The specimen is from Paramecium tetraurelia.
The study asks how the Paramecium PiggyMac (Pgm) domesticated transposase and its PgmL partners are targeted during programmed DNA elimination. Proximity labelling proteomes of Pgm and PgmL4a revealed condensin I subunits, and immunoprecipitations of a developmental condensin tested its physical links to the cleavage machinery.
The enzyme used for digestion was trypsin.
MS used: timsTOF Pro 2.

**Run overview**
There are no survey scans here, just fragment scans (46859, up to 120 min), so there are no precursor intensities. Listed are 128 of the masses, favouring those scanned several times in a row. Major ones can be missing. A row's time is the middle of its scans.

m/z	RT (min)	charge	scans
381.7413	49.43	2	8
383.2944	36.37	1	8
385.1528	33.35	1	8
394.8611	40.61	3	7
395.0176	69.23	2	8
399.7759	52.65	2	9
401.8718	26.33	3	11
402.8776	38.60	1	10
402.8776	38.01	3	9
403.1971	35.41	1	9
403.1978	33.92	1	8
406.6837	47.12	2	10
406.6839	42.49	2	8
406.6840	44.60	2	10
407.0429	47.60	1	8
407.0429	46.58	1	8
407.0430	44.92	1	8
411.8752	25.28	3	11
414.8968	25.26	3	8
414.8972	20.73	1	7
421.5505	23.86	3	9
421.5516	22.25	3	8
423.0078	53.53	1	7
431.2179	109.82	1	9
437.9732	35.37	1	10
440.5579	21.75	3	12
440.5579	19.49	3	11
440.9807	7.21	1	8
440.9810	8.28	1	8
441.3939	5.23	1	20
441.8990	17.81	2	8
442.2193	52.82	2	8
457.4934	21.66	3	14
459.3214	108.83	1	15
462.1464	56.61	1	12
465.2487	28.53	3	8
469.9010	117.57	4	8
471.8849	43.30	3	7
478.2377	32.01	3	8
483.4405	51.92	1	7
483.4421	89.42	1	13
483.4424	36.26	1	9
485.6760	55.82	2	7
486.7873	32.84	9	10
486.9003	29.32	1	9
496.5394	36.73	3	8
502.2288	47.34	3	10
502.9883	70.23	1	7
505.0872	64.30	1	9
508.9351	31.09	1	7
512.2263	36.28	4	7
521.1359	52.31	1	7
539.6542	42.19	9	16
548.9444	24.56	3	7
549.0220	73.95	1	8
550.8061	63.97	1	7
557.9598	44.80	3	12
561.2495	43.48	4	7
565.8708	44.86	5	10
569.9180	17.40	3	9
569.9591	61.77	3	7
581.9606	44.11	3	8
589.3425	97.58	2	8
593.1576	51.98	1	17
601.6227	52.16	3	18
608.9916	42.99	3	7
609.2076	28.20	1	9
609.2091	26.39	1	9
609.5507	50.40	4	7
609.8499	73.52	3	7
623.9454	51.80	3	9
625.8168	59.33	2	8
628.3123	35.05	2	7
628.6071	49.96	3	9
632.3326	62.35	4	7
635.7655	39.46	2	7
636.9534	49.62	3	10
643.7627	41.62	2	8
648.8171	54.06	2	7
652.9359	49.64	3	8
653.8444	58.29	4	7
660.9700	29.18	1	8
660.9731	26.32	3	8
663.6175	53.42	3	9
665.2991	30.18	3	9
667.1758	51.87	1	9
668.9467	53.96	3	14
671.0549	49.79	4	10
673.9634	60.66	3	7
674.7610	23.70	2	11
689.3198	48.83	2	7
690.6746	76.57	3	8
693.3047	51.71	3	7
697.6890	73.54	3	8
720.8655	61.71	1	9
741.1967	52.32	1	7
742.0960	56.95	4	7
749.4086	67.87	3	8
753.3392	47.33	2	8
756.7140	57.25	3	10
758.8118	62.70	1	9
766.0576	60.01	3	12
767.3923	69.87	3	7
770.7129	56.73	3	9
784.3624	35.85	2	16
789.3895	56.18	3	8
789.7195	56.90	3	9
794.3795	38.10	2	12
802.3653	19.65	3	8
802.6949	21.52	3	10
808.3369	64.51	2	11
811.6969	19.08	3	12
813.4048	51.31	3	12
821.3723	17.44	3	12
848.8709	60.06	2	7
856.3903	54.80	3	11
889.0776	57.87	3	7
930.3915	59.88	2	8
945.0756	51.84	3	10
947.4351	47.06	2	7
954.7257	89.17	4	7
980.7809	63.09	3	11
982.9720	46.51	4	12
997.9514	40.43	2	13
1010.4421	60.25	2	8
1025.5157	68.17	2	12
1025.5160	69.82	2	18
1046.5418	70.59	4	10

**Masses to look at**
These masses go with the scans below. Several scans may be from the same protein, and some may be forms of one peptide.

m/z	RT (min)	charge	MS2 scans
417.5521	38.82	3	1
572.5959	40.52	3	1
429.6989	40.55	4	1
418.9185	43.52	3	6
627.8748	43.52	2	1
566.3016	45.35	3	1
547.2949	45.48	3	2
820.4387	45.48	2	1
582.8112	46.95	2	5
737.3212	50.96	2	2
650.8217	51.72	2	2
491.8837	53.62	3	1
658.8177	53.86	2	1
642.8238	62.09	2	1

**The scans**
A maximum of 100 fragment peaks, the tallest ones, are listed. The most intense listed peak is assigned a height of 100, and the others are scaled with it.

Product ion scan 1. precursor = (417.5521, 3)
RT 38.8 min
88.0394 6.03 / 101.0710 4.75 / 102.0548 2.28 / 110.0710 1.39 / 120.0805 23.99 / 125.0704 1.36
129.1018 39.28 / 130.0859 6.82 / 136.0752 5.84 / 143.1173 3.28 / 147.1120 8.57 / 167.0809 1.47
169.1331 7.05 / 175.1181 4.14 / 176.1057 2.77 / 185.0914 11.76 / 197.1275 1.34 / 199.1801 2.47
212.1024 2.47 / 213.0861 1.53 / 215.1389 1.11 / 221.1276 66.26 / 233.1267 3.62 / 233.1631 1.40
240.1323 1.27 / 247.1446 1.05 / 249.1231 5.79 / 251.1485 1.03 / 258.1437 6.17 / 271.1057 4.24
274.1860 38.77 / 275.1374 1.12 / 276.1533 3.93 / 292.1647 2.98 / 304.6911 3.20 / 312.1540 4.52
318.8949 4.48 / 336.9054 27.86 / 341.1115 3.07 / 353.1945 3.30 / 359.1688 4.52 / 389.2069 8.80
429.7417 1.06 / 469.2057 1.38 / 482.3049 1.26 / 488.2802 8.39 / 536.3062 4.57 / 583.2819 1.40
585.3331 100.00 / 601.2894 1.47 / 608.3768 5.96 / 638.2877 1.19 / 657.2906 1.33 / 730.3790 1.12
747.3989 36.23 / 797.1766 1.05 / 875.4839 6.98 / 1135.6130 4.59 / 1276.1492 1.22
Candidates:
#1 DPYKPNFLEK (prob. 0.99)
Explained peaks: [(147.1120, "y1"), (276.1533, "y2"), (536.3062, "y4"), (747.3989, "y6"), (875.4839, "y7"), (1135.6130, "y9"), (213.0861, "b2"), (601.2894, "b5"), (129.1018, "y1-H2O"), (130.0859, "y1-NH3"), (258.1437, "y2-H2O"), (730.3790, "y6-NH3"), (429.7417, "y7-NH3++"), (583.2819, "b5-H2O"), (88.0394, "a1"), (185.0914, "a2"), (359.1688, "internal PNF"), (102.0548, "E immonium"), (120.0805, "F immonium"), (136.0752, "Y immonium")]

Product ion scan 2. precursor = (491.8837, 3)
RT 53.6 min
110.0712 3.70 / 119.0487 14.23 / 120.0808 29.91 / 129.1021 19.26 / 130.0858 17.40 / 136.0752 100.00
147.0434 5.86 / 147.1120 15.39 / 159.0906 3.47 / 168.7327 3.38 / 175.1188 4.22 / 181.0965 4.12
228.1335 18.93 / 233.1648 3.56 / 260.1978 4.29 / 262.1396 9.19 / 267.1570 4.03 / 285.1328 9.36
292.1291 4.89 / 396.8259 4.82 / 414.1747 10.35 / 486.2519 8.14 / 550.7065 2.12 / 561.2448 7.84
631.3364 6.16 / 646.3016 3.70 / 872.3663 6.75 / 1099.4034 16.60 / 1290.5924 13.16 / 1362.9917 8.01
Candidates:
#1 FHEFM(ox)DFELDK (prob. 0.99)
Explained peaks: [(147.1120, "y1"), (262.1396, "y2"), (285.1328, "b2"), (414.1747, "b3"), (561.2448, "b4"), (1099.4034, "b8"), (129.1021, "y1-H2O"), (130.0858, "y1-NH3"), (486.2519, "y4-H2O"), (110.0712, "H immonium"), (120.0808, "F immonium")]

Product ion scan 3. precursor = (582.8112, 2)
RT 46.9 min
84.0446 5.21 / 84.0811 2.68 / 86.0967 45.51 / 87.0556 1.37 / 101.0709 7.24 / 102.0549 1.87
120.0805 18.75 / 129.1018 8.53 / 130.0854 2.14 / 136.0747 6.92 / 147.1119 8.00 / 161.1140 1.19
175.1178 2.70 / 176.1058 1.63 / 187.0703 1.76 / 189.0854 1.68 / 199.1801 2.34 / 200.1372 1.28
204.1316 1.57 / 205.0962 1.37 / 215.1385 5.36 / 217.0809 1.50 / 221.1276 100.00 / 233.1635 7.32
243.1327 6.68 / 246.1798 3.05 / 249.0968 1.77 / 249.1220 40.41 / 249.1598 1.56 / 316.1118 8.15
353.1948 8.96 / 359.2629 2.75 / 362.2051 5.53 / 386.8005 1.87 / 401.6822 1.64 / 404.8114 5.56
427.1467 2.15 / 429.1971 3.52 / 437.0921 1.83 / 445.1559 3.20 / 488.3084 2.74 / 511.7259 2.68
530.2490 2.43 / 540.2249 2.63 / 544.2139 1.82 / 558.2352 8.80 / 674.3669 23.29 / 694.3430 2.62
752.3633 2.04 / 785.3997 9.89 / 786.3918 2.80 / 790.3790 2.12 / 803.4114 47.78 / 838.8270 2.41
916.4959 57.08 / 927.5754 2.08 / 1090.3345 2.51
Candidates:
#1 TFIEGEEIVK (prob. 0.99)
Explained peaks: [(147.1119, "y1"), (246.1798, "y2"), (359.2629, "y3"), (488.3084, "y4"), (674.3669, "y6"), (803.4114, "y7"), (916.4959, "y8"), (249.1220, "b2"), (362.2051, "b3"), (129.1018, "y1-H2O"), (130.0854, "y1-NH3"), (785.3997, "y7-H2O"), (221.1276, "a2"), (187.0703, "internal EG"), (215.1385, "internal IE-CO"), (243.1327, "internal IE"), (316.1118, "internal EGE"), (429.1971, "internal IEGE"), (445.1559, "internal EGEE"), (84.0446, "E-H2O immonium"), (84.0811, "K-NH3 immonium"), (86.0967, "L/I immonium"), (102.0549, "E immonium"), (120.0805, "F immonium")]

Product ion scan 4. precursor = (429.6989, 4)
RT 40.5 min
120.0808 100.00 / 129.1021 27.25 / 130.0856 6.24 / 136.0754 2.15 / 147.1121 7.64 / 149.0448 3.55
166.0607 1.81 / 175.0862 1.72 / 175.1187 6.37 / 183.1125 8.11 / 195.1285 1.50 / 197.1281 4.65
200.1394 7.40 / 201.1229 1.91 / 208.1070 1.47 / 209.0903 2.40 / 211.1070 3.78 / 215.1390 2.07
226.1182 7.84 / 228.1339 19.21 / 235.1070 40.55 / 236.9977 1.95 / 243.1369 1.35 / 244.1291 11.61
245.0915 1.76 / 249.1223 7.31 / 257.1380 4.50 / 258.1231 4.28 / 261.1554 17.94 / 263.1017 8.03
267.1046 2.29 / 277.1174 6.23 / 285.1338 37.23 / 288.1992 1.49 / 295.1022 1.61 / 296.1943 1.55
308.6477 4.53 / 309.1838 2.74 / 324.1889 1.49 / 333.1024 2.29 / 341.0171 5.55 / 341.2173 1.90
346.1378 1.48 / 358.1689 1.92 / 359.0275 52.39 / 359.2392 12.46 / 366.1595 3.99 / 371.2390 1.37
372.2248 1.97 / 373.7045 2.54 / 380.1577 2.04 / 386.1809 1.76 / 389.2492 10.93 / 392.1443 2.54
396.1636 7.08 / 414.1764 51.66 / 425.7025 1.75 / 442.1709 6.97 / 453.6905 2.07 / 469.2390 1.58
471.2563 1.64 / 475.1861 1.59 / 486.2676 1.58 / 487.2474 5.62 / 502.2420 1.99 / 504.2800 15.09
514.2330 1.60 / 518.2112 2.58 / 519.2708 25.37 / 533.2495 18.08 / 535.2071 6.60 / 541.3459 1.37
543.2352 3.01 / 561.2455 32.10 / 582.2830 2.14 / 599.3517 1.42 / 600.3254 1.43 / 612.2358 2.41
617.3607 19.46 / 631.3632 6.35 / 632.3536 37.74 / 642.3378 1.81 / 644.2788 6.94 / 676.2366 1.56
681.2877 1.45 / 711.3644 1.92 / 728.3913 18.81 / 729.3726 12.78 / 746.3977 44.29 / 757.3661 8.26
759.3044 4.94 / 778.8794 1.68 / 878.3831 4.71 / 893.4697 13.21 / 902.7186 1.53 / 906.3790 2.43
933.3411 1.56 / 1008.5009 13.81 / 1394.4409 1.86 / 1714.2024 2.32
Relative to scan 2, the neutral mass is about 242.14 Da heavier. Shared peaks include that scan's b2, b3, b4 and y1. Shifted by that mass: that scan's y2 to 504.2800 (y4 here).
Candidates:
#1 FHEFM(ox)DFELDKNK (prob. 0.99)
Explained peaks: [(147.1121, "y1"), (261.1554, "y2"), (389.2492, "y3"), (195.1285, "y3++"), (504.2800, "y4"), (617.3607, "y5"), (309.1838, "y5++"), (746.3977, "y6"), (373.7045, "y6++"), (893.4697, "y7"), (1008.5009, "y8"), (285.1338, "b2"), (414.1764, "b3"), (561.2455, "b4"), (129.1021, "y1-H2O"), (130.0856, "y1-NH3"), (244.1291, "y2-NH3"), (371.2390, "y3-H2O"), (372.2248, "y3-NH3"), (486.2676, "y4-H2O"), (487.2474, "y4-NH3"), (599.3517, "y5-H2O"), (728.3913, "y6-H2O"), (729.3726, "y6-NH3"), (396.1636, "b3-H2O"), (543.2352, "b4-H2O"), (644.2788, "b5-CH4SO"), (759.3044, "b6-CH4SO"), (906.3790, "b7-CH4SO"), (257.1380, "a2"), (386.1809, "a3"), (533.2495, "a4"), (235.1070, "internal DF-CO"), (249.1223, "internal EF-CO"), (263.1017, "internal DF"), (277.1174, "internal EF"), (358.1689, "internal DKN"), (392.1443, "internal DFE"), (471.2563, "internal LDKN"), (120.0808, "F immonium")]
Likely co-fragmented peptide: LNIC(cam)ALR (2+, m/z 430.24): y1 175.1187, b2 228.1339, b3 341.2173, y3 359.2392, y4 519.2708, y5 632.3536

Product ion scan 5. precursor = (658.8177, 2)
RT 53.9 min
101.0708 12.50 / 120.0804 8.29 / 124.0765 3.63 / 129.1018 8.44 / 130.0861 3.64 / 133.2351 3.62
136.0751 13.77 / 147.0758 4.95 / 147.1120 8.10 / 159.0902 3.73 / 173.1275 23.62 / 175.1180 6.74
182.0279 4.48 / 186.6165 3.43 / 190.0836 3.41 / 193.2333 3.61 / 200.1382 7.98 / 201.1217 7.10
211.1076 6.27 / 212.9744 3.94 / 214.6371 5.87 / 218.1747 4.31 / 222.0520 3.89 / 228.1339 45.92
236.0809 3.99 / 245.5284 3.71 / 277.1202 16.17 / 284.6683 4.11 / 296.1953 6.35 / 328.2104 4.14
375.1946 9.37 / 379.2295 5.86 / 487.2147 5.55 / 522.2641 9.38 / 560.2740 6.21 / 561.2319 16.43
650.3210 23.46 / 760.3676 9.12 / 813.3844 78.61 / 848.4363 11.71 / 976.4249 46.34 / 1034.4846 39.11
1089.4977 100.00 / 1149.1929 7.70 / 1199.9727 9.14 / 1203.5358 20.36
Candidates:
#1 INLM(diox)YQFAER (prob. 0.90)
Explained peaks: [(175.1180, "y1"), (375.1946, "y3"), (522.2641, "y4"), (650.3210, "y5"), (813.3844, "y6"), (1089.4977, "y8"), (1203.5358, "y9"), (228.1339, "b2"), (211.1076, "b2-NH3"), (487.2147, "b4-NH3"), (200.1382, "a2"), (277.1202, "internal LM(diox)"), (101.0708, "Q immonium"), (120.0804, "F immonium"), (136.0751, "Y immonium")]

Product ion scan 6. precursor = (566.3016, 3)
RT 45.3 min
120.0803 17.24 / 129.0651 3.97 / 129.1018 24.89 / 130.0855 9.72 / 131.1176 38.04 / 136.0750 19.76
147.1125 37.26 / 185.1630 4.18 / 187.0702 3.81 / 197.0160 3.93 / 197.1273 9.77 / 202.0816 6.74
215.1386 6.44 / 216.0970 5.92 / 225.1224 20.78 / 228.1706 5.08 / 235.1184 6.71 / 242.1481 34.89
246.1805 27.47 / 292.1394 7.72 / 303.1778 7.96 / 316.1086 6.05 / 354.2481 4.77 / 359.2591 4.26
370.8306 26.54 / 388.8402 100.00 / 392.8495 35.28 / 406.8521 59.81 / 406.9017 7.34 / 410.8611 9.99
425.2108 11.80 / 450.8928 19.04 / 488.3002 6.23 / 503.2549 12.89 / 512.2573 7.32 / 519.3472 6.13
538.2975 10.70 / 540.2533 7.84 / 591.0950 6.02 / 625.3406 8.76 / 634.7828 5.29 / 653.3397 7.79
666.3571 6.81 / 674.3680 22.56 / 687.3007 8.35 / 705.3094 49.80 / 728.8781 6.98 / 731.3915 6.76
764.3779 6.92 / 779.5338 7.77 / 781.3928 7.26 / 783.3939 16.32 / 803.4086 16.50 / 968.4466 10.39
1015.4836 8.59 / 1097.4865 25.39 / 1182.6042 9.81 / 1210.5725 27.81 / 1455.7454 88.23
Compared with scan 3, this peptide measures about 532.28 Da heavier. Recurring here: that scan's y1, y2, y3, y4, y6 and y7. Shifted by that mass: that scan's b2 to 781.3928 (b6 here).
Candidates:
#1 IQPH(cam)TFIEGEEIVK (prob. 0.70)
Explained peaks: [(147.1125, "y1"), (246.1805, "y2"), (359.2591, "y3"), (488.3002, "y4"), (674.3680, "y6"), (803.4086, "y7"), (1455.7454, "y12"), (242.1481, "b2"), (781.3928, "b6"), (512.2573, "b8++"), (129.1018, "y1-H2O"), (130.0855, "y1-NH3"), (228.1706, "y2-H2O"), (783.3939, "y13-H2O++"), (225.1224, "b2-NH3"), (764.3779, "b6-NH3"), (503.2549, "b8-H2O++"), (540.2533, "internal PH(cam)TF"), (653.3397, "internal PH(cam)TFI"), (120.0803, "F immonium")]

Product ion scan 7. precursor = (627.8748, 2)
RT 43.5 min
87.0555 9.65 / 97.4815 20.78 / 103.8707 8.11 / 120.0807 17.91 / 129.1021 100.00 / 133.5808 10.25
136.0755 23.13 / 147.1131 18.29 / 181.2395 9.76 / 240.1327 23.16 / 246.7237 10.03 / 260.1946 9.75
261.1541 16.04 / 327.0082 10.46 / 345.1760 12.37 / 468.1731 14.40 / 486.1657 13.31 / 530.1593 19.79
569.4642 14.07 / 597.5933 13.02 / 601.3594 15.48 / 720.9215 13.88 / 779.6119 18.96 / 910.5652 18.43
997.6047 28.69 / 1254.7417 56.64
Candidates:
#1 KESPLVNLLNK (prob. 0.99)
Explained peaks: [(147.1131, "y1"), (261.1541, "y2"), (601.3594, "y5"), (910.5652, "y8"), (997.6047, "y9"), (345.1760, "b3"), (129.1021, "y1-H2O"), (240.1327, "b2-H2O"), (1254.7417, "prec"), (87.0555, "N immonium")]

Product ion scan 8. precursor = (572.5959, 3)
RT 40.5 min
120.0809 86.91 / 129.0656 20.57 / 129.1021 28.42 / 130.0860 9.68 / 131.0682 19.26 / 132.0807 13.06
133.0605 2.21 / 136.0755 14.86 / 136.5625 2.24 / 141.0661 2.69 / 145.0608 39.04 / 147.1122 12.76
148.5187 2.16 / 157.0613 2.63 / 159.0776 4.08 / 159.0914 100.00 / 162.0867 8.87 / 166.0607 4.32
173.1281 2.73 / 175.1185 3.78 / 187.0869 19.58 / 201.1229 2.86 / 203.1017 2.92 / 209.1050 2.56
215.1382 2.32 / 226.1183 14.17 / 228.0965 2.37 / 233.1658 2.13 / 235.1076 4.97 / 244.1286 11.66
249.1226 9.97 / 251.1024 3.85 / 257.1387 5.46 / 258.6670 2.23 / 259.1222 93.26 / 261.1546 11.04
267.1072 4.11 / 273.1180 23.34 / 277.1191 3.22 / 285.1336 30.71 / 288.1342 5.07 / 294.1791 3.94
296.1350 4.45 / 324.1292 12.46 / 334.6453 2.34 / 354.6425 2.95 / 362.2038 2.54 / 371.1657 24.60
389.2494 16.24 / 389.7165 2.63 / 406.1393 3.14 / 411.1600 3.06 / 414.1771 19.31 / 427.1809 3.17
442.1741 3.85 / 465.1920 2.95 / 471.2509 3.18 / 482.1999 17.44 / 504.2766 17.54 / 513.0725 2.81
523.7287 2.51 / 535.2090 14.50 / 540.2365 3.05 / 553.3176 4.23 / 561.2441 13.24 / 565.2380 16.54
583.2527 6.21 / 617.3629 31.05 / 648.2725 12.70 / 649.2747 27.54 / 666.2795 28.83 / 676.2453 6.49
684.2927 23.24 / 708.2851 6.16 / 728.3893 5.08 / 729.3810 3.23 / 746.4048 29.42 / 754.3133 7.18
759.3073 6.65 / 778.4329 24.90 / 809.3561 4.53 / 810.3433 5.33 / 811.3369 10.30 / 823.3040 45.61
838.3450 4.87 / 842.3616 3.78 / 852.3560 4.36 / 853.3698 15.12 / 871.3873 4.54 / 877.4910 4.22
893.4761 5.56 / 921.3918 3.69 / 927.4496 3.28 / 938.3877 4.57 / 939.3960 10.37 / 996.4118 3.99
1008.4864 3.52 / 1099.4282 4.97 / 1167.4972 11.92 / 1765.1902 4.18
The same neutral mass as scan 4, in a different charge state and at about the same time. Shared peaks include scan 4's y1, y2, y3, y4, y5, y6, y7 and y8.
Candidates:
#1 FHEFM(ox)DFELDKNK (prob. 0.99)
Explained peaks: [(147.1122, "y1"), (261.1546, "y2"), (389.2494, "y3"), (504.2766, "y4"), (617.3629, "y5"), (746.4048, "y6"), (893.4761, "y7"), (1008.4864, "y8"), (285.1336, "b2"), (414.1771, "b3"), (561.2441, "b4"), (708.2851, "b5"), (354.6425, "b5++"), (823.3040, "b6"), (1099.4282, "b8"), (129.1021, "y1-H2O"), (130.0860, "y1-NH3"), (244.1286, "y2-NH3"), (728.3893, "y6-H2O"), (729.3810, "y6-NH3"), (759.3073, "b6-CH4SO"), (257.1387, "a2"), (120.0809, "F immonium")]

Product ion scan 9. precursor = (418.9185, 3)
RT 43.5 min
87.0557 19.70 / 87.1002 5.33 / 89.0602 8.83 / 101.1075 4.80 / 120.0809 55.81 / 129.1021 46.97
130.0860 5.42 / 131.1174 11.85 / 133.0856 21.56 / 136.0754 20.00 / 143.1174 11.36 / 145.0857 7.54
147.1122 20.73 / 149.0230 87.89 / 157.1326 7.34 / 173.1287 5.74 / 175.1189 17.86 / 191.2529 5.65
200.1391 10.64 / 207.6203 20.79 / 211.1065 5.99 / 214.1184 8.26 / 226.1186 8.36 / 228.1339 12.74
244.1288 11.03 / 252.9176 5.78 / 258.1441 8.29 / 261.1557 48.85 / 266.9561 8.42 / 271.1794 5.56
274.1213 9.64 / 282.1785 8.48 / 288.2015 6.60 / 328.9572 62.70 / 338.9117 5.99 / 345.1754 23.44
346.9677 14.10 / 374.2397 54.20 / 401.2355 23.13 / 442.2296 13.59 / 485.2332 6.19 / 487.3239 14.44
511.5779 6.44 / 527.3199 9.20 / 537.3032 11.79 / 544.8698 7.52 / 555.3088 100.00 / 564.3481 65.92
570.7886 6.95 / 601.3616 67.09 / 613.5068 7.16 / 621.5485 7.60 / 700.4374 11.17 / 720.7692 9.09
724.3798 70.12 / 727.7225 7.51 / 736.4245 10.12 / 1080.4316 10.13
Same neutral mass as scan 7, in a different charge state and at about the same time. The peaks in common include scan 7's b3, y1, y2 and y5.
Candidates:
#1 KESPLVNLLNK (prob. 0.99)
Explained peaks: [(147.1122, "y1"), (261.1557, "y2"), (374.2397, "y3"), (487.3239, "y4"), (601.3616, "y5"), (700.4374, "y6"), (258.1441, "b2"), (345.1754, "b3"), (442.2296, "b4"), (555.3088, "b5"), (129.1021, "y1-H2O"), (130.0860, "y1-NH3"), (244.1288, "y2-NH3"), (537.3032, "b5-H2O"), (101.1075, "a1"), (527.3199, "a5"), (87.0557, "N immonium")]

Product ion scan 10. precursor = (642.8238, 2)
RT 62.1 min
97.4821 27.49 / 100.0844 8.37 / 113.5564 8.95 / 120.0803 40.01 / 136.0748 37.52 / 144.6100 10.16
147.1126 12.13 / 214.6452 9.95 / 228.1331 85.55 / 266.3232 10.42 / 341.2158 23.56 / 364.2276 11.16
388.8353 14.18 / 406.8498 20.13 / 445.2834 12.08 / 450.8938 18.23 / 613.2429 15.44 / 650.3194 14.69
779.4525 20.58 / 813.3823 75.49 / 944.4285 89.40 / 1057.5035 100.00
Against scan 5, this peptide measures about 31.99 Da lighter. Shared peaks include scan 5's b2, y5 and y6. Shifted by that mass: scan 5's y8 to 1057.5035.
Candidates:
#1 INLMYQFAER (prob. 0.90)
Explained peaks: [(650.3194, "y5"), (813.3823, "y6"), (944.4285, "y7"), (1057.5035, "y8"), (228.1331, "b2"), (341.2158, "b3"), (120.0803, "F immonium"), (136.0748, "Y immonium")]

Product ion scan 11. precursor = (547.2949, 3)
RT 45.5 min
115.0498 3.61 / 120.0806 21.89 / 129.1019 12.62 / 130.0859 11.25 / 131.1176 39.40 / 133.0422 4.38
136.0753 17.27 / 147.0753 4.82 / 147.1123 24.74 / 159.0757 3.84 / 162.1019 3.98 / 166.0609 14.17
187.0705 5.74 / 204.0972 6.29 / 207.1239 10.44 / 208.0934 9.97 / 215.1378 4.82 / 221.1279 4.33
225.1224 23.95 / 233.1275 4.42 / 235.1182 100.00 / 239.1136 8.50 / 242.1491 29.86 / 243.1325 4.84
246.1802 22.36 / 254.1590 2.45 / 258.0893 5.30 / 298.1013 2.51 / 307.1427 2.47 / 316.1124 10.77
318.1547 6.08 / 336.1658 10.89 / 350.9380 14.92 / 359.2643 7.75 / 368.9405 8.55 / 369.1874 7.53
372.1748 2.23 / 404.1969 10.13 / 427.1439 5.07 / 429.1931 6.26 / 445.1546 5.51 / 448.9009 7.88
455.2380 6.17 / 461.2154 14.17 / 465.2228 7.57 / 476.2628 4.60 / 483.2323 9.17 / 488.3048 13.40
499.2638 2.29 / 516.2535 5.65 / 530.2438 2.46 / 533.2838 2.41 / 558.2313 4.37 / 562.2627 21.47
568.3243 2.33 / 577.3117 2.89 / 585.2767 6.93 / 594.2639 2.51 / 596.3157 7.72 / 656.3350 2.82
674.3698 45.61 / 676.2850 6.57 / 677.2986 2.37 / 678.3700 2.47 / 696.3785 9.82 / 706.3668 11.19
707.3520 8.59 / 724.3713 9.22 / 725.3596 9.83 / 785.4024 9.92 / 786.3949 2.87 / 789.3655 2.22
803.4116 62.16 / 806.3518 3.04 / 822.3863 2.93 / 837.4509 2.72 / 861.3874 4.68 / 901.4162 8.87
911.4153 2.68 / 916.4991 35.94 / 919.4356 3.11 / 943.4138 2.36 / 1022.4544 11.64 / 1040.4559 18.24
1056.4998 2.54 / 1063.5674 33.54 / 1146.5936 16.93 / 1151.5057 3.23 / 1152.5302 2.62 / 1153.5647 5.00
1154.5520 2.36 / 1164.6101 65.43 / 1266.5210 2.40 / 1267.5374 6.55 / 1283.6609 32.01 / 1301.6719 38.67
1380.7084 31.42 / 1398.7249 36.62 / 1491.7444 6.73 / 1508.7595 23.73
Compared with scan 3, the neutral mass is about 475.26 Da heavier. Shared peaks include that scan's y1, y2, y3, y4, y6, y7 and y8. Shifted by that mass: scan 3's b2 to 724.3713 (b6 here), b3 to 837.4509 (b7 here).
Candidates:
#1 IQPHTFIEGEEIVK (prob. 0.99)
Explained peaks: [(147.1123, "y1"), (246.1802, "y2"), (359.2643, "y3"), (488.3048, "y4"), (674.3698, "y6"), (803.4116, "y7"), (916.4991, "y8"), (1063.5674, "y9"), (1164.6101, "y10"), (1301.6719, "y11"), (1398.7249, "y12"), (242.1491, "b2"), (476.2628, "b4"), (577.3117, "b5"), (724.3713, "b6"), (837.4509, "b7"), (129.1019, "y1-H2O"), (130.0859, "y1-NH3"), (785.4024, "y7-H2O"), (786.3949, "y7-NH3"), (1146.5936, "y10-H2O"), (1283.6609, "y11-H2O"), (1380.7084, "y12-H2O"), (1508.7595, "y13-H2O"), (225.1224, "b2-NH3"), (706.3668, "b6-H2O"), (707.3520, "b6-NH3"), (696.3785, "a6"), (159.0757, "internal EG-CO"), (187.0705, "internal EG"), (207.1239, "internal PH-CO"), (215.1378, "internal IE-CO"), (235.1182, "internal PH"), (239.1136, "internal HT"), (243.1325, "internal IE"), (298.1013, "internal EGE-H2O"), (316.1124, "internal EGE"), (318.1547, "internal PHT-H2O"), (336.1658, "internal PHT"), (372.1748, "internal EEI"), (445.1546, "internal EGEE"), (483.2323, "internal PHTF"), (499.2638, "internal HTFI"), (596.3157, "internal PHTFI"), (725.3596, "internal PHTFIE"), (120.0806, "F immonium")]

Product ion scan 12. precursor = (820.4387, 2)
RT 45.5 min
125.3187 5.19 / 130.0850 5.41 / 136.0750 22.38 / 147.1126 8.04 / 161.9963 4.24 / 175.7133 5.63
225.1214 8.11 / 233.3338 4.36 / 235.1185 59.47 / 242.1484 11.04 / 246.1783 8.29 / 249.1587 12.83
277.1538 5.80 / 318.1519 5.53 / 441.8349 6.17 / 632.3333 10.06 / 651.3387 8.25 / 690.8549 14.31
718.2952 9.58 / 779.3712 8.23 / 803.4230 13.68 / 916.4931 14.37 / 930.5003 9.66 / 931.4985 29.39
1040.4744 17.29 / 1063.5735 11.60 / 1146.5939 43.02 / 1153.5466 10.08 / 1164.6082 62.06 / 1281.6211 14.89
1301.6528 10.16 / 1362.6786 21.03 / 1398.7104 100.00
Same neutral mass as scan 11, in a different charge state and at about the same time. Recurring here: that scan's y1, y2, y7, y8, y9, y10, y11 and y12.
Candidates:
#1 IQPHTFIEGEEIVK (prob. 0.99)
Explained peaks: [(147.1126, "y1"), (246.1783, "y2"), (803.4230, "y7"), (916.4931, "y8"), (1063.5735, "y9"), (1164.6082, "y10"), (1301.6528, "y11"), (651.3387, "y11++"), (1398.7104, "y12"), (242.1484, "b2"), (1281.6211, "b11"), (130.0850, "y1-NH3"), (1146.5939, "y10-H2O"), (690.8549, "y12-H2O++"), (225.1214, "b2-NH3"), (235.1185, "internal PH")]

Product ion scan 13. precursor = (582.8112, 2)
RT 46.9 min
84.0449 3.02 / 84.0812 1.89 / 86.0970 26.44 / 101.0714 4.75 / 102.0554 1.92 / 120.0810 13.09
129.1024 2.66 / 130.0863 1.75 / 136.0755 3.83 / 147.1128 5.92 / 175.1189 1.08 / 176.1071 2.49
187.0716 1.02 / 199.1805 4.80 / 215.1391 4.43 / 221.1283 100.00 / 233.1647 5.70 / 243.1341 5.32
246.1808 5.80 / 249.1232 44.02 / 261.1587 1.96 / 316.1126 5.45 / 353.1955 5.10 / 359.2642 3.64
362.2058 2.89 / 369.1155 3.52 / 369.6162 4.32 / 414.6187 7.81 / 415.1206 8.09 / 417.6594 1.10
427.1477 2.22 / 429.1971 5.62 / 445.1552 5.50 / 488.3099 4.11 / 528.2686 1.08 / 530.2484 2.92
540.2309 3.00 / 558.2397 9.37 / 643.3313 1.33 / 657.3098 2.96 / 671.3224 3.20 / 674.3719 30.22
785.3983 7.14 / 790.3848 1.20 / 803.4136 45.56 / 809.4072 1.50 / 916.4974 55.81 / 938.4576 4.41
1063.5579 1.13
The same precursor as scan 3 and at about the same time. The peaks in common include that scan's b3, y1, y2, y3, y4, y6, y7 and y8.
Candidates:
#1 TFIEGEEIVK (prob. 0.99)
Explained peaks: [(147.1128, "y1"), (246.1808, "y2"), (359.2642, "y3"), (488.3099, "y4"), (674.3719, "y6"), (803.4136, "y7"), (916.4974, "y8"), (1063.5579, "y9"), (249.1232, "b2"), (362.2058, "b3"), (129.1024, "y1-H2O"), (130.0863, "y1-NH3"), (785.3983, "y7-H2O"), (221.1283, "a2"), (187.0716, "internal EG"), (215.1391, "internal IE-CO"), (233.1647, "internal FI-CO"), (243.1341, "internal IE"), (261.1587, "internal FI"), (316.1126, "internal EGE"), (429.1971, "internal IEGE"), (445.1552, "internal EGEE"), (84.0449, "E-H2O immonium"), (84.0812, "K-NH3 immonium"), (86.0970, "L/I immonium"), (102.0554, "E immonium"), (120.0810, "F immonium")]

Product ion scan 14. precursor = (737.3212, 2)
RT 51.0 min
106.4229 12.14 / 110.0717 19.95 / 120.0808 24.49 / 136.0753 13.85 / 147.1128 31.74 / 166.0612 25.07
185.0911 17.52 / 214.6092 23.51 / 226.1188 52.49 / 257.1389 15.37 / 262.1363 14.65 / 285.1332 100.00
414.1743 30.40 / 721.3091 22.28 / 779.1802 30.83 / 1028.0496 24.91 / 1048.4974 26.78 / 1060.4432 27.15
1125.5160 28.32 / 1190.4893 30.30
Same neutral mass as scan 2, at another charge, but 3 min earlier. The peaks in common include scan 2's b2, b3, y1 and y2.
Candidates:
#1 FHEFM(ox)DFELDK (prob. 0.90)
Explained peaks: [(147.1128, "y1"), (262.1363, "y2"), (285.1332, "b2"), (414.1743, "b3"), (1125.5160, "y9-CH4SO"), (257.1389, "a2"), (110.0717, "H immonium"), (120.0808, "F immonium")]

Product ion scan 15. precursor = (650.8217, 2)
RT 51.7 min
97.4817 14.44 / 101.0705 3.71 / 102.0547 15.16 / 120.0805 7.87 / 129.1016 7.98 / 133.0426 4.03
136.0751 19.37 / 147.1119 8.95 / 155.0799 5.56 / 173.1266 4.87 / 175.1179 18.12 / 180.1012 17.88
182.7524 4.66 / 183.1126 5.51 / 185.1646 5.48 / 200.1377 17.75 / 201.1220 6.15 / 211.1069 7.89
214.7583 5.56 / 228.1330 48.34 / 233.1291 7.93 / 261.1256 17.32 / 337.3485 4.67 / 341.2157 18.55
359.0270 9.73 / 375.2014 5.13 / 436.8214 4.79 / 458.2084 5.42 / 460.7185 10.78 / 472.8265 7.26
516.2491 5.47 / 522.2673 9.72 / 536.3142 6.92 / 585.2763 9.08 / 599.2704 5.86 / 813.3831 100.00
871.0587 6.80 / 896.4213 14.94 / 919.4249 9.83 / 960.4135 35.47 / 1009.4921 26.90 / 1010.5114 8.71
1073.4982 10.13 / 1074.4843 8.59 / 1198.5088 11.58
Against scan 10, this peptide measures about 16.00 Da heavier. The peaks in common include that scan's b2, b3 and y6. Shifted by that mass: scan 10's y7 to 960.4135, y8 to 1073.4982.
Candidates:
#1 INLM(ox)YQFAER (prob. 0.99)
Explained peaks: [(175.1179, "y1"), (375.2014, "y3"), (522.2673, "y4"), (813.3831, "y6"), (960.4135, "y7"), (1073.4982, "y8"), (228.1330, "b2"), (341.2157, "b3"), (896.4213, "y7-CH4SO"), (585.2763, "y9-H2O++"), (211.1069, "b2-NH3"), (200.1377, "a2"), (233.1291, "internal LM(ox)-CO"), (261.1256, "internal LM(ox)"), (101.0705, "Q immonium"), (102.0547, "E immonium"), (120.0805, "F immonium"), (136.0751, "Y immonium")]

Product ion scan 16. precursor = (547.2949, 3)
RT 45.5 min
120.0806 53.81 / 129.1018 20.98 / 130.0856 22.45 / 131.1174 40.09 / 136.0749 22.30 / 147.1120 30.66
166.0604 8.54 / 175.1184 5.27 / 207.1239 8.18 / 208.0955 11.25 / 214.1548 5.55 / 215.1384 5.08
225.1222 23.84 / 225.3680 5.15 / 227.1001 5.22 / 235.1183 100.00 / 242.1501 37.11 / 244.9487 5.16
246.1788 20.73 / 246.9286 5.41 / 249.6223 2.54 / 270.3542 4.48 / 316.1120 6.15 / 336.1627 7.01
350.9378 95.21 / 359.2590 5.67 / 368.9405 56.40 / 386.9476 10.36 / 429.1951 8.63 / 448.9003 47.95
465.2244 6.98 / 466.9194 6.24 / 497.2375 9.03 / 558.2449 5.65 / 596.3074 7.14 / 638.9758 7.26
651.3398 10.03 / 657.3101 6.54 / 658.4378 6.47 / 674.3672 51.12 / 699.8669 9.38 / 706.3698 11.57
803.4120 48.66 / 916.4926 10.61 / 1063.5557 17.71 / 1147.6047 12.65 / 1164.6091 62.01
Same precursor as scan 11 and at about the same time. The peaks in common include that scan's y1, y2, y3, y6, y7, y8, y9 and y10.
Candidates:
#1 IQPHTFIEGEEIVK (prob. 0.99)
Explained peaks: [(147.1120, "y1"), (246.1788, "y2"), (359.2590, "y3"), (674.3672, "y6"), (803.4120, "y7"), (916.4926, "y8"), (1063.5557, "y9"), (1164.6091, "y10"), (651.3398, "y11++"), (699.8669, "y12++"), (242.1501, "b2"), (129.1018, "y1-H2O"), (130.0856, "y1-NH3"), (1147.6047, "y10-NH3"), (225.1222, "b2-NH3"), (706.3698, "b6-H2O"), (214.1548, "a2"), (207.1239, "internal PH-CO"), (235.1183, "internal PH"), (316.1120, "internal EGE"), (336.1627, "internal PHT"), (429.1951, "internal IEGE"), (120.0806, "F immonium")]

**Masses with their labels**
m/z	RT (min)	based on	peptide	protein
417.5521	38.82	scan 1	DPYKPNFLEK	PiggyBac transposable element-derived protein domain-containing protein (A0DFJ7)
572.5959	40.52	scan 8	FHEFM(ox)DFELDKNK	PiggyBac transposable element-derived protein domain-containing protein (A0DFJ7)
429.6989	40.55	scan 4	FHEFM(ox)DFELDKNK	PiggyBac transposable element-derived protein domain-containing protein (A0DFJ7)
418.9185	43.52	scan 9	KESPLVNLLNK	PiggyBac transposable element-derived protein domain-containing protein (A0DFJ7)
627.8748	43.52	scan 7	KESPLVNLLNK	PiggyBac transposable element-derived protein domain-containing protein (A0DFJ7)
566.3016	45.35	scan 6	IQPH(cam)TFIEGEEIVK (uncertain)	PiggyBac transposable element-derived protein domain-containing protein (A0DFJ7), if the peptide is right
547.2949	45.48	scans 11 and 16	IQPHTFIEGEEIVK	PiggyBac transposable element-derived protein domain-containing protein (A0DFJ7)
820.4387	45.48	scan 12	IQPHTFIEGEEIVK	PiggyBac transposable element-derived protein domain-containing protein (A0DFJ7)
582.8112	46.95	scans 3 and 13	TFIEGEEIVK	PiggyBac transposable element-derived protein domain-containing protein (A0DFJ7)
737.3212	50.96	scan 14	FHEFM(ox)DFELDK	PiggyBac transposable element-derived protein domain-containing protein (A0DFJ7)
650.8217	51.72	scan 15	INLM(ox)YQFAER	PiggyBac transposable element-derived protein domain-containing protein (A0DFJ7)
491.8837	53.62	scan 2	FHEFM(ox)DFELDK	PiggyBac transposable element-derived protein domain-containing protein (A0DFJ7)
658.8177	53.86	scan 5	INLM(diox)YQFAER	PiggyBac transposable element-derived protein domain-containing protein (A0DFJ7)
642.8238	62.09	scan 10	INLMYQFAER	PiggyBac transposable element-derived protein domain-containing protein (A0DFJ7)

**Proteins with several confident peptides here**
- Scans 1, 2, 3, 4, 5, 7, 8, 9, 10, 11, 12, 13, 14, 15 and 16: 7 peptides of PiggyBac transposable element-derived protein domain-containing protein (GSPATT00016627001, A0DFJ7). These scans cover residues 667-676, 698-711, 748-760, 770-779 and 795-805 of its 1065 residues. Scan 6 may belong here too.